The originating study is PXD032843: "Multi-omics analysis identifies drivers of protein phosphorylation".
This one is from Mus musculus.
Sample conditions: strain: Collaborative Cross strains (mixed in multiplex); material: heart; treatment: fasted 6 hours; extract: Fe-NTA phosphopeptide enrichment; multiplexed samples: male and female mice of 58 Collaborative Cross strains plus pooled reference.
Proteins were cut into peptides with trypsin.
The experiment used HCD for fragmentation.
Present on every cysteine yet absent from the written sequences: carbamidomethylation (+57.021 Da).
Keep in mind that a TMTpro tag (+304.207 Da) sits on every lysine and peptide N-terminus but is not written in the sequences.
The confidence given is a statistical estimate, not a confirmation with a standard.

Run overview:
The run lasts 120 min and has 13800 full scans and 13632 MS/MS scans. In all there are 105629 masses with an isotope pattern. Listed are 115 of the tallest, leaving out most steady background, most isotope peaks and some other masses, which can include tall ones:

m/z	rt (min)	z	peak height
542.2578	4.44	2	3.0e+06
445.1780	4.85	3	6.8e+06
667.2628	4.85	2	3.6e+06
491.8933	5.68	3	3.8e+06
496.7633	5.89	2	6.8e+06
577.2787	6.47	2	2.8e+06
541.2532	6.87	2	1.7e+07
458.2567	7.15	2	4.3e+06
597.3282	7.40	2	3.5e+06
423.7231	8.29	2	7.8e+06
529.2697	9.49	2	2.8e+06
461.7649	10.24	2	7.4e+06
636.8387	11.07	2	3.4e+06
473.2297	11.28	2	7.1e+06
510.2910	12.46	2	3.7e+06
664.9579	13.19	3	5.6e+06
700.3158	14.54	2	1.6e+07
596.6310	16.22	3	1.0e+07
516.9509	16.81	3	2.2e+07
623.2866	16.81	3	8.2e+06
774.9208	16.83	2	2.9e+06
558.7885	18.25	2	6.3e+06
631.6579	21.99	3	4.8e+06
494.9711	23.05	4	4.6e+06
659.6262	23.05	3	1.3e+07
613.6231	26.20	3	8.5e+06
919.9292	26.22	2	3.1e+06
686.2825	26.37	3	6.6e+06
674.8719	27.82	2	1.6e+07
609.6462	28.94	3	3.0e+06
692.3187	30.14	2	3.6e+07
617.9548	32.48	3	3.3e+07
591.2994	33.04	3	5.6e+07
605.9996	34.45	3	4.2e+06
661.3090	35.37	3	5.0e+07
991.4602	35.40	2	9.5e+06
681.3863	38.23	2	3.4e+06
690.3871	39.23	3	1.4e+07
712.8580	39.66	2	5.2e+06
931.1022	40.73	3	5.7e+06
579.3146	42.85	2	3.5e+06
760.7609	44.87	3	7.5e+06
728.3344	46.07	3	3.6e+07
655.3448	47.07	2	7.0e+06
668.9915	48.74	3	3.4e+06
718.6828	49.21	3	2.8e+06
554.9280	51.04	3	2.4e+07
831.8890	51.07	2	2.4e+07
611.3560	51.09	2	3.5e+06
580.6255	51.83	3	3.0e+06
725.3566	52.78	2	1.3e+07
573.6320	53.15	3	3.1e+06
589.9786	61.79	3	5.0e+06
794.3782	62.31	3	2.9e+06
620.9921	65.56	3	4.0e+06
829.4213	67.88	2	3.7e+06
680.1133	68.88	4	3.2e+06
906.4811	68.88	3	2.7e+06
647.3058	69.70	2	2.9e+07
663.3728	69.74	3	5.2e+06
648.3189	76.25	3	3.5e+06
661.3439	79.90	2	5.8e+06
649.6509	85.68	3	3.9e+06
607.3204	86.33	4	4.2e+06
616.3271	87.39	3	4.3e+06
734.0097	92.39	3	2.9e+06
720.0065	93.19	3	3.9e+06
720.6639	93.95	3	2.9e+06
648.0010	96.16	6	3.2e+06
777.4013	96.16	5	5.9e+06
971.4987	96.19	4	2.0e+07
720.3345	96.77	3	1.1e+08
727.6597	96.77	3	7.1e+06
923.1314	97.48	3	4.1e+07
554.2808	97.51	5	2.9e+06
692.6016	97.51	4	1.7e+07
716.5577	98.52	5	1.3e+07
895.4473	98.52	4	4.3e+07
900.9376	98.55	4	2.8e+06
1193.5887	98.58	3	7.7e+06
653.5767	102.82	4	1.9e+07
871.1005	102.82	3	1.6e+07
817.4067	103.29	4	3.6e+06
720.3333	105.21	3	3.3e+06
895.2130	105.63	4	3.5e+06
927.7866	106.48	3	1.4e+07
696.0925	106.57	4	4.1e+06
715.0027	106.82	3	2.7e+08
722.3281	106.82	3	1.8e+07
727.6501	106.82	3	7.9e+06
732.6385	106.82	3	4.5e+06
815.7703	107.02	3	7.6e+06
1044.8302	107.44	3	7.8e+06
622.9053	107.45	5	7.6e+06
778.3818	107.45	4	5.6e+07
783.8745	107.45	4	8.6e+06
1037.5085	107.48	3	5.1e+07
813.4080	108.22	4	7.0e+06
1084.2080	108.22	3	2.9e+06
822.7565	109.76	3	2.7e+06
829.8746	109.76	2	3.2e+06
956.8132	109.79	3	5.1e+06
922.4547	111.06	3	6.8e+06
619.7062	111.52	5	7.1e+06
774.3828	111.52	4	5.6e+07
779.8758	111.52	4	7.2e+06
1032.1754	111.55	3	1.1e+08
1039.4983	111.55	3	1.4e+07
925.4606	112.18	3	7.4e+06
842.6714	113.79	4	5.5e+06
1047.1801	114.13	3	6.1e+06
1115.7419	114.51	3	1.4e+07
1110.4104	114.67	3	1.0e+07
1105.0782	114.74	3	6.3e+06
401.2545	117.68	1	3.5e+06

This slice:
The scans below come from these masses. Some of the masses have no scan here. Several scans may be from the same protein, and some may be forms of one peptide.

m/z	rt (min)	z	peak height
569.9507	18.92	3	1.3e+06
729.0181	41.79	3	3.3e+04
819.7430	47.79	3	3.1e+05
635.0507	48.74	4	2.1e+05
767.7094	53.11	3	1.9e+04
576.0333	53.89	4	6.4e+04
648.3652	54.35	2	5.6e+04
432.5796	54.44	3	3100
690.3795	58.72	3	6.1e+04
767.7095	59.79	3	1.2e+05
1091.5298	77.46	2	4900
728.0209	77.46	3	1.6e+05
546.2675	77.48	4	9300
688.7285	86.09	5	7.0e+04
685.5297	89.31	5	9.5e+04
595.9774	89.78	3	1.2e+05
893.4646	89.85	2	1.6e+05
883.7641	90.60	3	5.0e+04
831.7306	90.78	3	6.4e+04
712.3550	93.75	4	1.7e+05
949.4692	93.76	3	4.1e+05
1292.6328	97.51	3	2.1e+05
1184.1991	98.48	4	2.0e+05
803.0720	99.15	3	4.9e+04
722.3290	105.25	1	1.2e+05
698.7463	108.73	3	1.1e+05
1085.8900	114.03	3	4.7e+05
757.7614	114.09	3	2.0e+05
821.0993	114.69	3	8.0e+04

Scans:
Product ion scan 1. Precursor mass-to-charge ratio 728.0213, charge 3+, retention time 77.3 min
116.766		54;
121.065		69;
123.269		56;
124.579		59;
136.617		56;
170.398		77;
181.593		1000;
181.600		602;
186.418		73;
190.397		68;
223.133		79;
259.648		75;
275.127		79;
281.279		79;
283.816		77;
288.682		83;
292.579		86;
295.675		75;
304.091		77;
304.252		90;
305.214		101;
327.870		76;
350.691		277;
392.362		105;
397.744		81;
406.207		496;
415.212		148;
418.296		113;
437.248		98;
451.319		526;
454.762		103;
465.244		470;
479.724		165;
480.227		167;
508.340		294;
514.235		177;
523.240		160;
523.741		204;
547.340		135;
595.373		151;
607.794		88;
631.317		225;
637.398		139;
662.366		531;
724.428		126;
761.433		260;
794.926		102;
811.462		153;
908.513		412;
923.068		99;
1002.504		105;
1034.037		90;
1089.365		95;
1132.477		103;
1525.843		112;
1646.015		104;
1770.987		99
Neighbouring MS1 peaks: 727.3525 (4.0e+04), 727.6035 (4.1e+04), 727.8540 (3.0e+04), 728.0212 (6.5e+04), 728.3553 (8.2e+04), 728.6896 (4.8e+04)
Best match: CPS(ph)PTM(ox)SLPSSWK
How sure: 0.95
Source protein: Synaptopodin (Synpo, Q8CC35)
What each peak is: 305.214: tag ion, 437.248: a1, 451.319: y1, 454.762: y5 2+, 465.244: b1, 631.317: b3-H3PO4, 637.398: y2, 724.428: y3, 811.462: y4, 908.513: y5

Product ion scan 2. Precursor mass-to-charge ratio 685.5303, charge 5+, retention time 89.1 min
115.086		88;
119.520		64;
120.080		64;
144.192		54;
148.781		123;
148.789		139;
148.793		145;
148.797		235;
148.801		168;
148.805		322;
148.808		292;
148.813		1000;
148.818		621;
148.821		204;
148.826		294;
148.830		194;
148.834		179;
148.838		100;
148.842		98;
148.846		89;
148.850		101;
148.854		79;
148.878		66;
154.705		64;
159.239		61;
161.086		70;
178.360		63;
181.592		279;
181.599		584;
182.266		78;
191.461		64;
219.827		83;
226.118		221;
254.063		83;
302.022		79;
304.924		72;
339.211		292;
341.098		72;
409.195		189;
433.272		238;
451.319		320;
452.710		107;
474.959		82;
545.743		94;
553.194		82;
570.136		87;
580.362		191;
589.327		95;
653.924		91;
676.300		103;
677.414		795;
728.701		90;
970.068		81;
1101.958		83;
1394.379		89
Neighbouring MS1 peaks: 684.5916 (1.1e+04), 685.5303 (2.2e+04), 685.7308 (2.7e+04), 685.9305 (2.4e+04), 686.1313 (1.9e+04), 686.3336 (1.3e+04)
Best match: QS(ph)SMDSEGNFNPQPVDTSNITIPEK
How sure: 0.20
Next best: QSS(ph)MDSEGNFNPQPVDTSNITIPEK (confidence 0.20); QSSMDS(ph)EGNFNPQPVDTSNITIPEK (confidence 0.10)
Too few site-determining ions to place the modification firmly.
Source protein: Ryanodine receptor 2 (Ryr2, E9Q401), if the peptide is right
What each peak is, taking the likeliest candidate: 120.080: F immonium, 339.211: y3 2+, 433.272: b1, 451.319: y1, 580.362: y2, 589.327: b3-H3PO4, 677.414: y3

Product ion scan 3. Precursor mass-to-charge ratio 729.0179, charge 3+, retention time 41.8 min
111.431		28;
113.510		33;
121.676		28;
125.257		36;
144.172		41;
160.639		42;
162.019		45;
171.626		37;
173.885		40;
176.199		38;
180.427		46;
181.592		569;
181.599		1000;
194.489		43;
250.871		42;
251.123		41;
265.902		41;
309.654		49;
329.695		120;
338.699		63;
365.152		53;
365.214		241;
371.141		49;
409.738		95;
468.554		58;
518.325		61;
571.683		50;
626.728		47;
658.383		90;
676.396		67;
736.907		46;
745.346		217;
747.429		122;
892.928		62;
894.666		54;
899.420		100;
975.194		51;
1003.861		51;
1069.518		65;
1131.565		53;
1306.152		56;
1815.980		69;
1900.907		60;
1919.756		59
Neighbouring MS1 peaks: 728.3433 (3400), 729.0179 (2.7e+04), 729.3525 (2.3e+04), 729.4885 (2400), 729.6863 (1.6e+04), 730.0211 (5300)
Best match: AAAASAAEAGIAT(ph)PGTEGER
How sure: 0.90
Source protein: Isoform Rpn10B of 26S proteasome non-ATPase regulatory subunit 4 (Psmd4, O35226-2) (or a close relative)
What each peak is: 518.325: b3, 658.383: b5-H2O, 676.396: b5, 745.346: y7, 747.429: b6, 899.420: y9-H3PO4, 1069.518: y11-H3PO4

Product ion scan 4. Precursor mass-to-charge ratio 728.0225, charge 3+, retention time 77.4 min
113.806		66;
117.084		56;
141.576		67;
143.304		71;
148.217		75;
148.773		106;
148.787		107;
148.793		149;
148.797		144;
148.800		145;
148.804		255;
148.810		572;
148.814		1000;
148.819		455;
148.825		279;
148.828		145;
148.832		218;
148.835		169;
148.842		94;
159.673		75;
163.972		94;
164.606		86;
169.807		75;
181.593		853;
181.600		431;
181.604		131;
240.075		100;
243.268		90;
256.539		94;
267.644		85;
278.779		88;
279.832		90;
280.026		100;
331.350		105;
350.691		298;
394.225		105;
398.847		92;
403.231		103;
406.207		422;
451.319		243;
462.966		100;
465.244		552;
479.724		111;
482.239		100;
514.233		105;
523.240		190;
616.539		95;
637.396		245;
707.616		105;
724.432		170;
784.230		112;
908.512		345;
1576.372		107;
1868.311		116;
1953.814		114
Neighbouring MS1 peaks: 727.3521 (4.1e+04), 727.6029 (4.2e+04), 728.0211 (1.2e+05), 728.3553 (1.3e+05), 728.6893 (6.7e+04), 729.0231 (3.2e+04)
The same precursor as scan 1 and at about the same time. Recurring here: scan 1's b1, y1, y2, y3 and y5.
Best match: CPS(ph)PTM(ox)SLPSSWK
How sure: 0.80
Next best: CPSPTM(ox)S(ph)LPSSWK (confidence 0.05)
Too few site-determining ions to place the modification firmly.
Source protein: Synaptopodin (Synpo, Q8CC35)
What each peak is, taking the likeliest candidate: 451.319: y1, 465.244: b1, 637.396: y2, 724.432: y3, 908.512: y5

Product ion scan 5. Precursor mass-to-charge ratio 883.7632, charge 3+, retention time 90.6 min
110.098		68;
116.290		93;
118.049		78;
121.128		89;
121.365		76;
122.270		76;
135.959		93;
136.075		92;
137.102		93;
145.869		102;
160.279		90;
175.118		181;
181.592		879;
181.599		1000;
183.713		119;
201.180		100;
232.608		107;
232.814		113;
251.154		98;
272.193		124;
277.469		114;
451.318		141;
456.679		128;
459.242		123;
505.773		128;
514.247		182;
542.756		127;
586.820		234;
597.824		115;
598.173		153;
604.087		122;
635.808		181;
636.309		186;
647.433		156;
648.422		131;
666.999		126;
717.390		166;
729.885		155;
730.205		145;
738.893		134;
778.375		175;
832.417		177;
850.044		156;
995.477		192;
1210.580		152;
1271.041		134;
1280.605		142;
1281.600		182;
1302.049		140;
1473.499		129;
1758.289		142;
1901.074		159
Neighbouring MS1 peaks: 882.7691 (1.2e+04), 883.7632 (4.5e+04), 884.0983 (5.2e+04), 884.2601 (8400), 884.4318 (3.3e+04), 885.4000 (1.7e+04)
Best match: RGT(ph)GGVDTAAVADVYDISNIDR
How sure: 0.75
Next best: RGTGGVDT(ph)AAVADVYDISNIDR (confidence 0.15)
Too few site-determining ions to place the modification firmly.
Source protein: Creatine kinase S-type, mitochondrial (Ckmt2, Q6P8J7)
What each peak is, taking the likeliest candidate: 136.075: Y immonium, 175.118: y1, 514.247: b7 2+, 586.820: b10-H3PO4 2+, 635.808: b10 2+, 636.309: b10 2+ isotope, 717.390: y6, 778.375: b13 2+, 832.417: y7, 995.477: y8, 1280.605: y11, 1281.600: y11 isotope

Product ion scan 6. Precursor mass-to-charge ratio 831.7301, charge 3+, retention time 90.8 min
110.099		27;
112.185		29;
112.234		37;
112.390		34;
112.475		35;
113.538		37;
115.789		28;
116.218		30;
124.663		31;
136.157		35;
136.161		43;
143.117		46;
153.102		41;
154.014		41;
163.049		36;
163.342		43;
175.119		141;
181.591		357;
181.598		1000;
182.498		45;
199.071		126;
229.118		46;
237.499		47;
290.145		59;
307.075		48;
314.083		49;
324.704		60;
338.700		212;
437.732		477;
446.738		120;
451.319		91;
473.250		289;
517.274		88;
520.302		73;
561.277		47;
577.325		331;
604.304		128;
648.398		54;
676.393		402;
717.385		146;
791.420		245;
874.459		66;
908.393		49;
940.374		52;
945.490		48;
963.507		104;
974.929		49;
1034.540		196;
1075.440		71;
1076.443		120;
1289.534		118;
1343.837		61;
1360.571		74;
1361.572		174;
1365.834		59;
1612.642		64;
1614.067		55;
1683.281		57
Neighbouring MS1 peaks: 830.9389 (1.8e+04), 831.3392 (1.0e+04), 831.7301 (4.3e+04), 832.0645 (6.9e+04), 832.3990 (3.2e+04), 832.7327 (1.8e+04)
Best match: GTGGVDTAAVADVY(ph)DISNIDR
How sure: 0.99
Source protein: Creatine kinase S-type, mitochondrial (Ckmt2, Q6P8J7)
What each peak is: 175.119: y1, 290.145: y2, 517.274: y4, 520.302: b3, 577.325: b4, 604.304: y5, 648.398: a5, 676.393: b5, 717.385: y6, 791.420: b6, 874.459: b7-H2O, 945.490: b8-H2O, 963.507: b8, 1034.540: b9, 1075.440: y8, 1289.534: y10, 1360.571: y11

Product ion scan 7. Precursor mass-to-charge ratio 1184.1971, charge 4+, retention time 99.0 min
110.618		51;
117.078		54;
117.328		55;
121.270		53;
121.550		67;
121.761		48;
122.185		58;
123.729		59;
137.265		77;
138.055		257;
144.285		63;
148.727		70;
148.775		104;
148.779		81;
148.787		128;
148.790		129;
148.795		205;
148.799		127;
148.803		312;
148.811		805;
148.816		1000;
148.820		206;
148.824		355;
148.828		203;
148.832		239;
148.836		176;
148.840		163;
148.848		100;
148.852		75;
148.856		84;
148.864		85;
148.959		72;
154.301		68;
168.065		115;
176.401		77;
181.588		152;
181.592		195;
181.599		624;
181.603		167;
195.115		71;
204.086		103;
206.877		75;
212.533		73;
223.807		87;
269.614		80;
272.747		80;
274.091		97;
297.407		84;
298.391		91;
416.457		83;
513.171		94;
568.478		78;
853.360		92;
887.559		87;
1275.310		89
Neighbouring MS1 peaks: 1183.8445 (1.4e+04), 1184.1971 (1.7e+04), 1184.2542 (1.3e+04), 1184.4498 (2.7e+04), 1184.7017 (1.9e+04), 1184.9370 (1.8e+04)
Best match: no reliable match

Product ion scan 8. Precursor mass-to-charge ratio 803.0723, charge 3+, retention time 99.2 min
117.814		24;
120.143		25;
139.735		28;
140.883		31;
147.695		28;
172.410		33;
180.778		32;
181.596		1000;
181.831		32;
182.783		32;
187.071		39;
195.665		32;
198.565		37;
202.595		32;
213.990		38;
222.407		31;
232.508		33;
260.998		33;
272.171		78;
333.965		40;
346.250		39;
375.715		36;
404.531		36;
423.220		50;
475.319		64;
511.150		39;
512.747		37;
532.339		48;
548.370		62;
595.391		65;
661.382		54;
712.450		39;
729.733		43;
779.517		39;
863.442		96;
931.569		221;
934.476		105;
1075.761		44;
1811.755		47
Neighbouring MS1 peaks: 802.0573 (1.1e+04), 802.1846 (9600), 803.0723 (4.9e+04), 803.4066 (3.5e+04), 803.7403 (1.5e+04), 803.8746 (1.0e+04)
Best match: GLGESDALDSEPAVS(ph)PLLPR
How sure: 0.90
Source protein: Tyrosine-protein kinase ABL1 (Abl1, P00520)
What each peak is: 272.171: y2, 475.319: b2, 532.339: b3, 595.391: y5, 661.382: b4, 863.442: b6, 931.569: y9-H3PO4, 934.476: b7

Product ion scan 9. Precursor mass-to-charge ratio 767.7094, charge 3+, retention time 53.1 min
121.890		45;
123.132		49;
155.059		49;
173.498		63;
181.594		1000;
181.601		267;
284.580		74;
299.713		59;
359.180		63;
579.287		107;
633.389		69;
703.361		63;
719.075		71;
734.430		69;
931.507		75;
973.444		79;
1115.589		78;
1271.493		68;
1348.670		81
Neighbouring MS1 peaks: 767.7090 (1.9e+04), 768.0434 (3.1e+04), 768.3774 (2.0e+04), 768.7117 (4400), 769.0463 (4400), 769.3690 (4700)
Best match: ISQTS(ph)QVSIDAAHGYSPR
How sure: 0.50
Next best: ISQTSQVS(ph)IDAAHGYSPR (confidence 0.30); ISQT(ph)SQVSIDAAHGYSPR (confidence 0.05)
Too few site-determining ions to place the modification firmly.
Source protein: Ryanodine receptor 2 (Ryr2, E9Q401)
What each peak is, taking the likeliest candidate: 579.287: y5, 633.389: b3, 734.430: b4, 931.507: b6-H3PO4, 973.444: y9

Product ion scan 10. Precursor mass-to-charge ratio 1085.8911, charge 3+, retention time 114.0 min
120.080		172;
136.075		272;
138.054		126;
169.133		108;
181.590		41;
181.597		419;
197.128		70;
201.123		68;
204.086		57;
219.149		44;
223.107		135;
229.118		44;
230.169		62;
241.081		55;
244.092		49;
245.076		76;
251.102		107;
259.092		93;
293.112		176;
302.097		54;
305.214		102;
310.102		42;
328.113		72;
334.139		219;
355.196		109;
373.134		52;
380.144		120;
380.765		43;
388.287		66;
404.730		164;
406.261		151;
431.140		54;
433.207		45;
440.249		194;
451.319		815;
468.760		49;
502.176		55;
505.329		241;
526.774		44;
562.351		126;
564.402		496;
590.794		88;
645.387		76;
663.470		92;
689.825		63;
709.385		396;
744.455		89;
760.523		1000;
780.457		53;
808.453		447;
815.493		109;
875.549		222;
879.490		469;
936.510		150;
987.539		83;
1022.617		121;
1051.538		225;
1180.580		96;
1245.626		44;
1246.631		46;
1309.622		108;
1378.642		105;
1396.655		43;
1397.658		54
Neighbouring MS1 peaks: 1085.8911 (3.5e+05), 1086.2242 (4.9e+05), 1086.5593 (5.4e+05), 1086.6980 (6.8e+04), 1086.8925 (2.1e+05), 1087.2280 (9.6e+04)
Best match: TVGM(ox)VAGDEESYEVFADLFDPVIK
How sure: 0.99
Source protein: Creatine kinase S-type, mitochondrial (Ckmt2, Q6P8J7)
What each peak is: 120.080: F immonium, 136.075: Y immonium, 169.133: internal-PV-CO, 197.128: internal-PV, 201.123: internal-EV-CO, 223.107: internal-SY-CO, 229.118: internal-EV, 241.081: internal-EE-H2O, 244.092: internal-AGD, 245.076: internal-DE, 251.102: internal-SY, 259.092: internal-EE, 293.112: internal-YE, 302.097: internal-GDE, 305.214: tag ion, 334.139: internal-FAD, 373.134: internal-AGDE, 380.144: internal-ESY, 380.765: y4 2+, 406.261: b1, 431.140: internal-GDEE, 433.207: internal-VFAD, 451.319: y1, 505.329: b2, 562.351: b3, 564.402: y2, 645.387: b4-CH4SO, 663.470: y3, 709.385: b4, 744.455: b5-CH4SO, 760.523: y4, 780.457: a5, 808.453: b5, 815.493: b6-CH4SO, 875.549: y5, 879.490: b6, 936.510: b7, 987.539: b8-CH4SO, 1022.617: y6, 1051.538: b8, 1180.580: b9, 1245.626: b10-CH4SO, 1246.631: b10-CH4SO isotope, 1309.622: b10, 1378.642: b11-H2O, 1396.655: b11, 1397.658: b11 isotope

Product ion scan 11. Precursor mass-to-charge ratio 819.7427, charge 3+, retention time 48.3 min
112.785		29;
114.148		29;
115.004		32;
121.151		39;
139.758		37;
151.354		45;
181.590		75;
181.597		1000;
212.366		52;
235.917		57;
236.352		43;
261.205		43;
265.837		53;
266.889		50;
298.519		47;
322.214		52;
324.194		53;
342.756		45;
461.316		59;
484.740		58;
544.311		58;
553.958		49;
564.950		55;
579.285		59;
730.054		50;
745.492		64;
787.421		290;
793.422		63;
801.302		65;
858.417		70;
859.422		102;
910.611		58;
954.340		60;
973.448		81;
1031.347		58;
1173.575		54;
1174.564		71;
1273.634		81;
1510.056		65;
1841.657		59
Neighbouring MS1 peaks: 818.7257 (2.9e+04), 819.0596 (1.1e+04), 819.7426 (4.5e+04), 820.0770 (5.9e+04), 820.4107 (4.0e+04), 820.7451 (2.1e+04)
Best match: RIS(ph)QTSQVSIDAAHGYSPR
How sure: 0.80
Next best: RISQTS(ph)QVSIDAAHGYSPR (confidence 0.05)
Too few site-determining ions to place the modification firmly.
Source protein: Ryanodine receptor 2 (Ryr2, E9Q401)
What each peak is, taking the likeliest candidate: 322.214: b3-H3PO4 2+, 461.316: b1, 544.311: b7-H3PO4 2+, 579.285: y5, 858.417: y8, 973.448: y9, 1173.575: y11

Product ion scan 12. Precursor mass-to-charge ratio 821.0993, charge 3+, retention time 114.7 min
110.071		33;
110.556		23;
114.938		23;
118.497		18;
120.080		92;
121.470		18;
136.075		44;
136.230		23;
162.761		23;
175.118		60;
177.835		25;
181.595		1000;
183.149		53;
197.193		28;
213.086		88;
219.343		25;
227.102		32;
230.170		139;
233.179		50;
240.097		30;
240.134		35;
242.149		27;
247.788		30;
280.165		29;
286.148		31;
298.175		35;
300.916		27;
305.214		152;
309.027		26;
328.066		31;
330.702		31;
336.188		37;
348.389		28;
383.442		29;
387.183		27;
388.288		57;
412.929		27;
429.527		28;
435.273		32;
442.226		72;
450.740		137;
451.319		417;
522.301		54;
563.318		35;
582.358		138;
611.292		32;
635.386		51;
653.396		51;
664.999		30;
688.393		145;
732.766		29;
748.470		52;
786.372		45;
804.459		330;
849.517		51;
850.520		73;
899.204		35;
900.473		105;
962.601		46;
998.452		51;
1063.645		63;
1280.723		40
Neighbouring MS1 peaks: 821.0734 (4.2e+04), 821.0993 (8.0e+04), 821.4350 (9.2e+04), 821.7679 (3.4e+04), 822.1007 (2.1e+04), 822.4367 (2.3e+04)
Best match: SLS(ph)NPDIASETLTLLSFLR
How sure: 0.70
Next best: S(ph)LSNPDIASETLTLLSFLR (confidence 0.30)
Too few site-determining ions to place the modification firmly.
Source protein: Rho guanine nucleotide exchange factor 17 (Arhgef17, Q80U35)
What each peak is, taking the likeliest candidate: 120.080: F immonium, 175.118: y1, 305.214: tag ion, 435.273: y3, 522.301: y4, 635.386: y5, 688.393: b4-H3PO4, 748.470: y6, 786.372: b4, 849.517: y7, 900.473: b6-H3PO4, 962.601: y8, 998.452: b6, 1063.645: y9

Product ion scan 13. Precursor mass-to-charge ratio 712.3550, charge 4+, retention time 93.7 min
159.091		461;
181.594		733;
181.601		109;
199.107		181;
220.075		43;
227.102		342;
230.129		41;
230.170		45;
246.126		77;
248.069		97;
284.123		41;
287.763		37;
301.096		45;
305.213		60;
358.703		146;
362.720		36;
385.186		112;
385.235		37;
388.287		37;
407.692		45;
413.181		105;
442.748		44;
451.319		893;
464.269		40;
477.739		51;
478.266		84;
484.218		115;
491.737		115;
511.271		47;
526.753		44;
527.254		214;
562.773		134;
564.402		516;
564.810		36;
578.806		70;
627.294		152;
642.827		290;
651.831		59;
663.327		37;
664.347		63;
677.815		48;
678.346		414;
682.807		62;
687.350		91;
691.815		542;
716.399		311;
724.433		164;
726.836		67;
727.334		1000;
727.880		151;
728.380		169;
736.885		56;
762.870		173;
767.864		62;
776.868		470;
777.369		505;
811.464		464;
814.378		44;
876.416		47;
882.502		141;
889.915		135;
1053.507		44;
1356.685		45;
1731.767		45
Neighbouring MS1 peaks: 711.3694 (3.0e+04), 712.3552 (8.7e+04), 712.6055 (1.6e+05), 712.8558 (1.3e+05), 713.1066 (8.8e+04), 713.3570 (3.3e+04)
Best match: DRAS(ph)PAAAEEAVPEWASCLK
How sure: 0.99
Source protein: Synaptopodin (Synpo, Q8CC35)
What each peak is: 159.091: W immonium, 199.107: internal-PE-CO, 220.075: internal-SC-CO, 227.102: internal-PE, 248.069: internal-SC, 305.213: tag ion, 358.703: b4-H3PO4 2+, 362.720: y3 2+, 407.692: b4 2+, 413.181: internal-PEW, 442.748: b6-H3PO4 2+, 451.319: y1, 478.266: b7-H3PO4 2+, 484.218: internal-PEWA, 491.737: b6 2+, 527.254: b7 2+, 562.773: b8 2+, 564.402: y2, 627.294: b9 2+, 642.827: b10-H3PO4 2+, 678.346: b11-H3PO4 2+, 682.807: b10-H2O 2+, 691.815: b10 2+, 716.399: b4-H3PO4, 724.433: y3, 727.334: b11 2+, 727.880: b12-H3PO4 2+, 728.380: b12-H3PO4 2+ isotope, 767.864: b12-H2O 2+, 776.868: b12 2+, 777.369: b12 2+ isotope, 811.464: y4, 814.378: b4, 882.502: y5, 889.915: b14 2+, 1053.507: b7

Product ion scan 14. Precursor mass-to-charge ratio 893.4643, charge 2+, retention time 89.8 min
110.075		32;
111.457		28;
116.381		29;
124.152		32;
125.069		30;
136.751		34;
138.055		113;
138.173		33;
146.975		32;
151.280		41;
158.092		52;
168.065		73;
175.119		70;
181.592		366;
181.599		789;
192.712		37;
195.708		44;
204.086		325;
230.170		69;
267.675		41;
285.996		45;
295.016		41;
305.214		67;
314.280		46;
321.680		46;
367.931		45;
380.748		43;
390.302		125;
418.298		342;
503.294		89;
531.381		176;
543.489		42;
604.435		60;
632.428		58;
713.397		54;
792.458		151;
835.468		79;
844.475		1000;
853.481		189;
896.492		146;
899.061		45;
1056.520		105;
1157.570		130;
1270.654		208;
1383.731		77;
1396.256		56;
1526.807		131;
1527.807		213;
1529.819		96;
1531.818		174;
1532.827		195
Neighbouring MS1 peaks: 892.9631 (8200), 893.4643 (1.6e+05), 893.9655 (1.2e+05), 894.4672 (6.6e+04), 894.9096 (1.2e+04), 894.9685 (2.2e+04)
Best match: ILTCPS(ph)NLGTGLR
How sure: 0.95
Next best: ILTCPSNLGT(ph)GLR (confidence 0.05)
Too few site-determining ions to place the modification firmly.
Source protein: Creatine kinase S-type, mitochondrial (Ckmt2, Q6P8J7) (or a close relative)
What each peak is, taking the likeliest candidate: 158.092: y1-NH3, 175.119: y1, 305.214: tag ion, 390.302: a1, 418.298: b1, 503.294: y5, 531.381: b2, 604.435: a3, 632.428: b3, 713.397: y7-NH3, 792.458: b4, 844.475: p-H3PO4 2+, 896.492: y9-H3PO4, 1157.570: y11-H3PO4, 1270.654: y12-H3PO4

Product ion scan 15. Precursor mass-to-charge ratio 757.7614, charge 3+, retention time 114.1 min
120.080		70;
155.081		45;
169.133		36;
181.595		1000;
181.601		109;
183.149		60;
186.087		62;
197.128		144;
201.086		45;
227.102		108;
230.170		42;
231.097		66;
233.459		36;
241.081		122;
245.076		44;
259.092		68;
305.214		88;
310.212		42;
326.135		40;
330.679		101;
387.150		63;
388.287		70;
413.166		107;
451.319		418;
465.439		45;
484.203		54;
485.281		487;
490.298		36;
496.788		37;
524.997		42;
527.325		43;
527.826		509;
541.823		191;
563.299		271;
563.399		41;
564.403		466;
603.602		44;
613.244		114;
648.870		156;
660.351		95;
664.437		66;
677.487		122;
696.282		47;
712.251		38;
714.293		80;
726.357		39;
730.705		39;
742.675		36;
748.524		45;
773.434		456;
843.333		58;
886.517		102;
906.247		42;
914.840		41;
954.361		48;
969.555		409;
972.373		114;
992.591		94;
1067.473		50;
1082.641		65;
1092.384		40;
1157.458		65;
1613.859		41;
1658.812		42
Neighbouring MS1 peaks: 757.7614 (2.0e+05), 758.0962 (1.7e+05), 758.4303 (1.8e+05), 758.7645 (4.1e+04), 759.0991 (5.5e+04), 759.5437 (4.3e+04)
Best match: EEPILT(ph)LVDEAIIK
How sure: 0.99
Source protein: Protein kinase C epsilon type (Prkce, P16054)
What each peak is: 305.214: tag ion, 451.319: y1, 563.299: b2, 564.403: y2, 660.351: b3, 677.487: y3, 748.524: y4, 773.434: b4, 886.517: b5, 969.555: b6-H3PO4, 992.591: y6, 1082.641: b7-H3PO4

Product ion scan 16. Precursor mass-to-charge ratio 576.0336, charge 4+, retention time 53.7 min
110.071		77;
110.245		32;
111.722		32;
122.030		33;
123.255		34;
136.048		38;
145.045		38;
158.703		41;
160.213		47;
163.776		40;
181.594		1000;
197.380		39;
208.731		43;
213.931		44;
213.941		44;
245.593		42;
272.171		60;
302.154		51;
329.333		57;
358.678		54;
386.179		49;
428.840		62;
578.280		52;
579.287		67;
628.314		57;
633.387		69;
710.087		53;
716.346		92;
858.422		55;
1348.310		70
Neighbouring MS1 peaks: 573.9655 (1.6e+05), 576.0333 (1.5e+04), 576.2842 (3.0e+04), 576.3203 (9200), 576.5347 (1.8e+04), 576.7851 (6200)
Best match: ISQTSQVS(ph)IDAAHGYSPR
How sure: 0.75
Next best: ISQTS(ph)QVSIDAAHGYSPR (confidence 0.10)
Too few site-determining ions to place the modification firmly.
Source protein: Ryanodine receptor 2 (Ryr2, E9Q401)
What each peak is, taking the likeliest candidate: 110.071: H immonium, 272.171: y2, 358.678: y6 2+, 578.280: y11-H3PO4 2+, 579.287: y5, 633.387: b3, 716.346: y6, 858.422: y8

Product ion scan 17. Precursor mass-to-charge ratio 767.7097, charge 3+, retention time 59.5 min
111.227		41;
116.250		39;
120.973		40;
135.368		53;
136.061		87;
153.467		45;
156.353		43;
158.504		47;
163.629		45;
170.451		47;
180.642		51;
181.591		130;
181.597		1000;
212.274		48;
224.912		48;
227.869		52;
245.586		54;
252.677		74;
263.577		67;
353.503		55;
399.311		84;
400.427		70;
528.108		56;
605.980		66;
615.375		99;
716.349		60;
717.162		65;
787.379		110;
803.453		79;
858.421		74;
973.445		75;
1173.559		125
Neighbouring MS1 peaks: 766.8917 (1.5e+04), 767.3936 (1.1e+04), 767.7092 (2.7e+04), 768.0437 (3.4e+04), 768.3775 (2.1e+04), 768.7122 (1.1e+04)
Best match: IS(ph)QTSQVSIDAAHGYSPR
How sure: 0.50
Next best: ISQTS(ph)QVSIDAAHGYSPR (confidence 0.30); ISQT(ph)SQVSIDAAHGYSPR (confidence 0.10)
Too few site-determining ions to place the modification firmly.
Source protein: Ryanodine receptor 2 (Ryr2, E9Q401)
What each peak is, taking the likeliest candidate: 615.375: b3-H3PO4, 716.349: y6, 787.379: y7, 803.453: b5-H3PO4, 858.421: y8, 973.445: y9, 1173.559: y11

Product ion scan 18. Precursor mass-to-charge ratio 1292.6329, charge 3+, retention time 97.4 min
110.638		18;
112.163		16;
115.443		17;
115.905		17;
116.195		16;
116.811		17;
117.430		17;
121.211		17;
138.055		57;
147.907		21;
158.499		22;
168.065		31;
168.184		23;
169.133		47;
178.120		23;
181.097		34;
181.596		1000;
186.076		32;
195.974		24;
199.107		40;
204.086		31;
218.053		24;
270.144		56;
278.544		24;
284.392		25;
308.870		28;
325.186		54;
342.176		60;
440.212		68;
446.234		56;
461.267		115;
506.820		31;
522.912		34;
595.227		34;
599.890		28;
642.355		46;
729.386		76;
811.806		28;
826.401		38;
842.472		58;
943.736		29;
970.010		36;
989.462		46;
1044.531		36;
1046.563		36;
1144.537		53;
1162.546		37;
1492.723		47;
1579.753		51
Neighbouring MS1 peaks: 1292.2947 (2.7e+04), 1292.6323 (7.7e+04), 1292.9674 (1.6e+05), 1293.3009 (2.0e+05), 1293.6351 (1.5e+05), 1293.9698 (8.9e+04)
Best match: SS(ph)PGLYTAPVQDSLQPTAVSPTYSSDISPVSPSR
How sure: 0.70
Next best: S(ph)SPGLYTAPVQDSLQPTAVSPTYSSDISPVSPSR (confidence 0.15)
Too few site-determining ions to place the modification firmly.
Source protein: Synaptopodin (Synpo, Q8CC35)
What each peak is, taking the likeliest candidate: 270.144: internal-TAP, 325.186: internal-PVQ, 342.176: y3-NH3, 440.212: internal-PVQD, 446.234: y4, 461.267: b2-H3PO4, 642.355: y6, 729.386: y7, 826.401: b5, 842.472: y8, 989.462: b6, 1044.531: y10, 1492.723: y14, 1579.753: y15

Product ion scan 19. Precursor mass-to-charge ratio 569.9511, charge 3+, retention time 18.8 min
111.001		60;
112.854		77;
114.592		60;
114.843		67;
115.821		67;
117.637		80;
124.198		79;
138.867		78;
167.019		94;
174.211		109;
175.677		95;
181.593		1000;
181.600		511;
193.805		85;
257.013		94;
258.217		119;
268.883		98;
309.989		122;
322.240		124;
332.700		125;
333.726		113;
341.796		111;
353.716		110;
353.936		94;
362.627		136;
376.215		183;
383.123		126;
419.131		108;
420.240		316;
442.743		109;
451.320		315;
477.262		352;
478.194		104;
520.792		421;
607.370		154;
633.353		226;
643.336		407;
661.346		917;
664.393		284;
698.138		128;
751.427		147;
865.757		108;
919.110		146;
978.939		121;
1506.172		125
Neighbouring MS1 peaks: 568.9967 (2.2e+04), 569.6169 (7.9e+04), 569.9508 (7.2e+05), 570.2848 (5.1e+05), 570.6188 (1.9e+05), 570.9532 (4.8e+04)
Best match: DGPSPTSGSS(ph)K
How sure: 0.55
Next best: DGPSPTSGS(ph)SK (confidence 0.40)
Too few site-determining ions to place the modification firmly.
Source protein: Ryanodine receptor 2 (Ryr2, E9Q401)
What each peak is, taking the likeliest candidate: 332.700: y4-H3PO4 2+, 376.215: y5-H3PO4 2+, 420.240: b1, 451.320: y1, 477.262: b2, 607.370: y3-H3PO4, 633.353: a4, 643.336: b4-H2O, 661.346: b4, 664.393: y4-H3PO4, 751.427: y5-H3PO4

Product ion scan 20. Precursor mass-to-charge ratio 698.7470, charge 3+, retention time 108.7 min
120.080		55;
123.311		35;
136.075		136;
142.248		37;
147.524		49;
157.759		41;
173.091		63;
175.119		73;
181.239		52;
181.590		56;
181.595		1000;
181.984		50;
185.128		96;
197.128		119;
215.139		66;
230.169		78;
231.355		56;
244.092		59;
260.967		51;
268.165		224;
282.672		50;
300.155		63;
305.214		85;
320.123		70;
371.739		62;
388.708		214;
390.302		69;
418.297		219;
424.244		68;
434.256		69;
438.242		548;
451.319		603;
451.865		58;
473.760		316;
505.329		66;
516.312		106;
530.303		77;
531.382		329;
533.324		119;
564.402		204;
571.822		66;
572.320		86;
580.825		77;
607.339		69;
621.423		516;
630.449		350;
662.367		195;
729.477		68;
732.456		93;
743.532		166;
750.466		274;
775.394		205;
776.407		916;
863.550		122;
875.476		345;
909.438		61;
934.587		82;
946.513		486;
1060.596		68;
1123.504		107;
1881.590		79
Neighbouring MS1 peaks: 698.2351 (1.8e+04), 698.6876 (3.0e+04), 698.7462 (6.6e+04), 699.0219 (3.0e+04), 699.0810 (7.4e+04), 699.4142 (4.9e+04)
Best match: EVENVAITALEGLK
How sure: 0.99
Source protein: Creatine kinase S-type, mitochondrial (Ckmt2, Q6P8J7)
What each peak is: 173.091: internal-TA, 185.128: internal-AI, 197.128: internal-IT-H2O, 215.139: internal-IT, 244.092: internal-EN, 300.155: internal-LEG, 305.214: tag ion, 434.256: b1, 451.319: y1, 505.329: a2, 533.324: b2, 564.402: y2, 621.423: y3, 662.367: b3, 732.456: y4-H2O, 750.466: y4, 776.407: b4, 863.550: y5, 875.476: b5, 934.587: y6, 946.513: b6

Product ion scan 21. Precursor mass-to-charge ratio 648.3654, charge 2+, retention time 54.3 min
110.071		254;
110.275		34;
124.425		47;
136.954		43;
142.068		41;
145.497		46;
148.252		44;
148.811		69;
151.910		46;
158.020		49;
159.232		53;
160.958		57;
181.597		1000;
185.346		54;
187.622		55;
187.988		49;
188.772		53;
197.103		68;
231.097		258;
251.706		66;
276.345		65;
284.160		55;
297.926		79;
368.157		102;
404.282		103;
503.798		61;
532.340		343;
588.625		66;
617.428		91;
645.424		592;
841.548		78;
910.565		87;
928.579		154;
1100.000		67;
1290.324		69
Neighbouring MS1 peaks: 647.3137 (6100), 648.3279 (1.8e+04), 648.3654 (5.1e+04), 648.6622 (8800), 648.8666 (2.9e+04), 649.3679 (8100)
Best match: VQIPVSHPD
How sure: 0.99
Source protein: Tight junction protein 1 (Tjp1, P39447)
What each peak is: 110.071: H immonium, 231.097: y2, 284.160: internal-PVS, 368.157: y3, 404.282: b1, 532.340: b2, 617.428: a3, 645.424: b3, 841.548: b5, 910.565: b6-H2O, 928.579: b6

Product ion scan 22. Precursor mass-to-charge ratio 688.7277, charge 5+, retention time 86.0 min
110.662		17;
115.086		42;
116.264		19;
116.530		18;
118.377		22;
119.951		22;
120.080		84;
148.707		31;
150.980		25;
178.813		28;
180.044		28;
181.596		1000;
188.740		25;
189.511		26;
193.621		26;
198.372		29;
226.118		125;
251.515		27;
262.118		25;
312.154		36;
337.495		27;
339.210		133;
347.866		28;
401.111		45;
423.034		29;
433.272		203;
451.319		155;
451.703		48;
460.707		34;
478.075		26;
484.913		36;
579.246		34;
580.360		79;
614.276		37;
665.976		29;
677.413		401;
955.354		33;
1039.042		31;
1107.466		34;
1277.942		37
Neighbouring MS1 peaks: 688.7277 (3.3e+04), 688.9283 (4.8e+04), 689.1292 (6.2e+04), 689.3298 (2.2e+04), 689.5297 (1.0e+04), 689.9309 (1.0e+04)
Best match: QSSM(ox)DSEGNFNPQPVDTS(ph)NITIPEK
How sure: 0.15
Next best: QSSM(ox)DS(ph)EGNFNPQPVDTSNITIPEK (confidence 0.10); QSSM(ox)DSEGNFNPQPVDTSNIT(ph)IPEK (confidence 0.10); QSSM(ox)DSEGNFNPQPVDT(ph)SNITIPEK (confidence 0.10)
Too few site-determining ions to place the modification firmly.
Source protein: Ryanodine receptor 2 (Ryr2, E9Q401), if the peptide is right
What each peak is, taking the likeliest candidate: 120.080: F immonium, 312.154: internal-PVD, 339.210: y3 2+, 433.272: b1, 451.319: y1, 580.360: y2, 677.413: y3

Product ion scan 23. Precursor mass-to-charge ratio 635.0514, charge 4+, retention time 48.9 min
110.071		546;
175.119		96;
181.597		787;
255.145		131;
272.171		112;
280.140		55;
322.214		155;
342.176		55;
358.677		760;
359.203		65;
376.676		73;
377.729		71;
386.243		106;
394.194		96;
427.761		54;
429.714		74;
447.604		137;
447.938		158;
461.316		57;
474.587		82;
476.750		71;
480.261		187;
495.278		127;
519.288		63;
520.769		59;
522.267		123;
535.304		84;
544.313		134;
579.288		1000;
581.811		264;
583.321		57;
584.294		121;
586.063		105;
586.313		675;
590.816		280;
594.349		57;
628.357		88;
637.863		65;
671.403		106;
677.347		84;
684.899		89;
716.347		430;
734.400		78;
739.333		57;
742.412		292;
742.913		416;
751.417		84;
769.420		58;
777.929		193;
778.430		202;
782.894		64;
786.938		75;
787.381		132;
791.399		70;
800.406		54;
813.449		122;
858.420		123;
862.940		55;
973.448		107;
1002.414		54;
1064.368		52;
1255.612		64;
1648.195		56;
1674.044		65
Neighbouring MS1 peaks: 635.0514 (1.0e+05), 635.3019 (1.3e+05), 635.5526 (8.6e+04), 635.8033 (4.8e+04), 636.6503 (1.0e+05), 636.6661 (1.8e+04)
Best match: RIS(ph)QT(ph)SQVSIDAAHGYSPR
How sure: 0.80
Next best: RIS(ph)QTS(ph)QVSIDAAHGYSPR (confidence 0.15); RIS(ph)QTSQVS(ph)IDAAHGYSPR (confidence 0.05)
Too few site-determining ions to place the modification firmly.
Source protein: Ryanodine receptor 2 (Ryr2, E9Q401)
What each peak is, taking the likeliest candidate: 110.071: H immonium, 175.119: y1, 255.145: y2-NH3, 272.171: y2, 280.140: internal-AAH, 322.214: b3-H3PO4 2+, 342.176: y3-NH3, 358.677: y6 2+, 359.203: y3, 386.243: b4-H3PO4 2+, 394.194: y7 2+, 429.714: y8 2+, 461.316: b1, 476.750: b5-H3PO4 2+, 522.267: y4, 579.288: y5, 584.294: b7-H3PO4 2+, 677.347: b9-H3PO4 2+, 716.347: y6, 787.381: y7, 791.399: b11-H3PO4 2+, 858.420: y8, 973.448: y9, 1255.612: y12-NH3

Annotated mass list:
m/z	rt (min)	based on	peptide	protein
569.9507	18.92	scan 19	DGPSPTSGSS(ph)K (site uncertain)	Ryr2
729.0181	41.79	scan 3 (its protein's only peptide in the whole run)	AAAASAAEAGIAT(ph)PGTEGER	Psmd4 (or a close relative) (rests on one peptide)
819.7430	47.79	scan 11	RIS(ph)QTSQVSIDAAHGYSPR (site uncertain)	Ryr2
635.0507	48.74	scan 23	RIS(ph)QT(ph)SQVSIDAAHGYSPR (site uncertain)	Ryr2
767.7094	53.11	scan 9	ISQTS(ph)QVSIDAAHGYSPR (site uncertain)	Ryr2
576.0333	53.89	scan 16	ISQTSQVS(ph)IDAAHGYSPR (site uncertain)	Ryr2
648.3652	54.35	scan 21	VQIPVSHPD	Tjp1
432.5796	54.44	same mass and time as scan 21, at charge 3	VQIPVSHPD	Tjp1
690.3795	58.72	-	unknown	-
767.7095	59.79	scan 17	IS(ph)QTSQVSIDAAHGYSPR (site uncertain)	Ryr2
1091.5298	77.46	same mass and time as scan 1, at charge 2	CPS(ph)PTM(ox)SLPSSWK	Synpo
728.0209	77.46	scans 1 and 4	CPS(ph)PTM(ox)SLPSSWK	Synpo
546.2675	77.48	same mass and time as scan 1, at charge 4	CPS(ph)PTM(ox)SLPSSWK	Synpo
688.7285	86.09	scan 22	QSSM(ox)DSEGNFNPQPVDTS(ph)NITIPEK (only a guess)	Ryr2, if the peptide is right
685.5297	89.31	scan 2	QS(ph)SMDSEGNFNPQPVDTSNITIPEK (only a guess)	Ryr2, if the peptide is right
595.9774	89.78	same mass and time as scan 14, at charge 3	ILTCPS(ph)NLGTGLR (site uncertain)	Ckmt2 (or a close relative)
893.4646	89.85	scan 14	ILTCPS(ph)NLGTGLR (site uncertain)	Ckmt2 (or a close relative)
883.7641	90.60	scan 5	RGT(ph)GGVDTAAVADVYDISNIDR (site uncertain)	Ckmt2
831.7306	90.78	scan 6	GTGGVDTAAVADVY(ph)DISNIDR	Ckmt2
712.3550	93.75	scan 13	DRAS(ph)PAAAEEAVPEWASCLK	Synpo
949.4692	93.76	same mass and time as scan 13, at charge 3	DRAS(ph)PAAAEEAVPEWASCLK	Synpo
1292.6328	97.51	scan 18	SS(ph)PGLYTAPVQDSLQPTAVSPTYSSDISPVSPSR (site uncertain)	Synpo
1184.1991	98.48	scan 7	unknown	-
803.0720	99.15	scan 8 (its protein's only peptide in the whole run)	GLGESDALDSEPAVS(ph)PLLPR	Abl1 (rests on one peptide)
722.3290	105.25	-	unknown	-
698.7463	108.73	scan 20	EVENVAITALEGLK	Ckmt2
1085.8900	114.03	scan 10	TVGM(ox)VAGDEESYEVFADLFDPVIK	Ckmt2
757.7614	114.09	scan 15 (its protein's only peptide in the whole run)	EEPILT(ph)LVDEAIIK	Prkce (rests on one peptide)
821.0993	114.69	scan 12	SLS(ph)NPDIASETLTLLSFLR (site uncertain)	Arhgef17

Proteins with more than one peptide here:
- Scans 1, 4, 13 and 18: 3 peptides of Synaptopodin (Synpo, Q8CC35). These scans cover residues 669-688, 738-750 and 863-896 of its 929 residues.
- Scans 5, 6, 10, 14 and 20: 5 peptides of Creatine kinase S-type, mitochondrial (Ckmt2, Q6P8J7). These scans cover residues 105-128, 187-200, 314-326 and 354-375 of its 419 residues. 1 of the peptides could also come from a close relative.
- Scans 9, 11, 16, 17, 19 and 23: 3 peptides of Ryanodine receptor 2 (Ryr2, E9Q401). These scans cover residues 2359-2369 and 2805-2823 of its 4966 residues. Scans 2 and 22 may belong here too.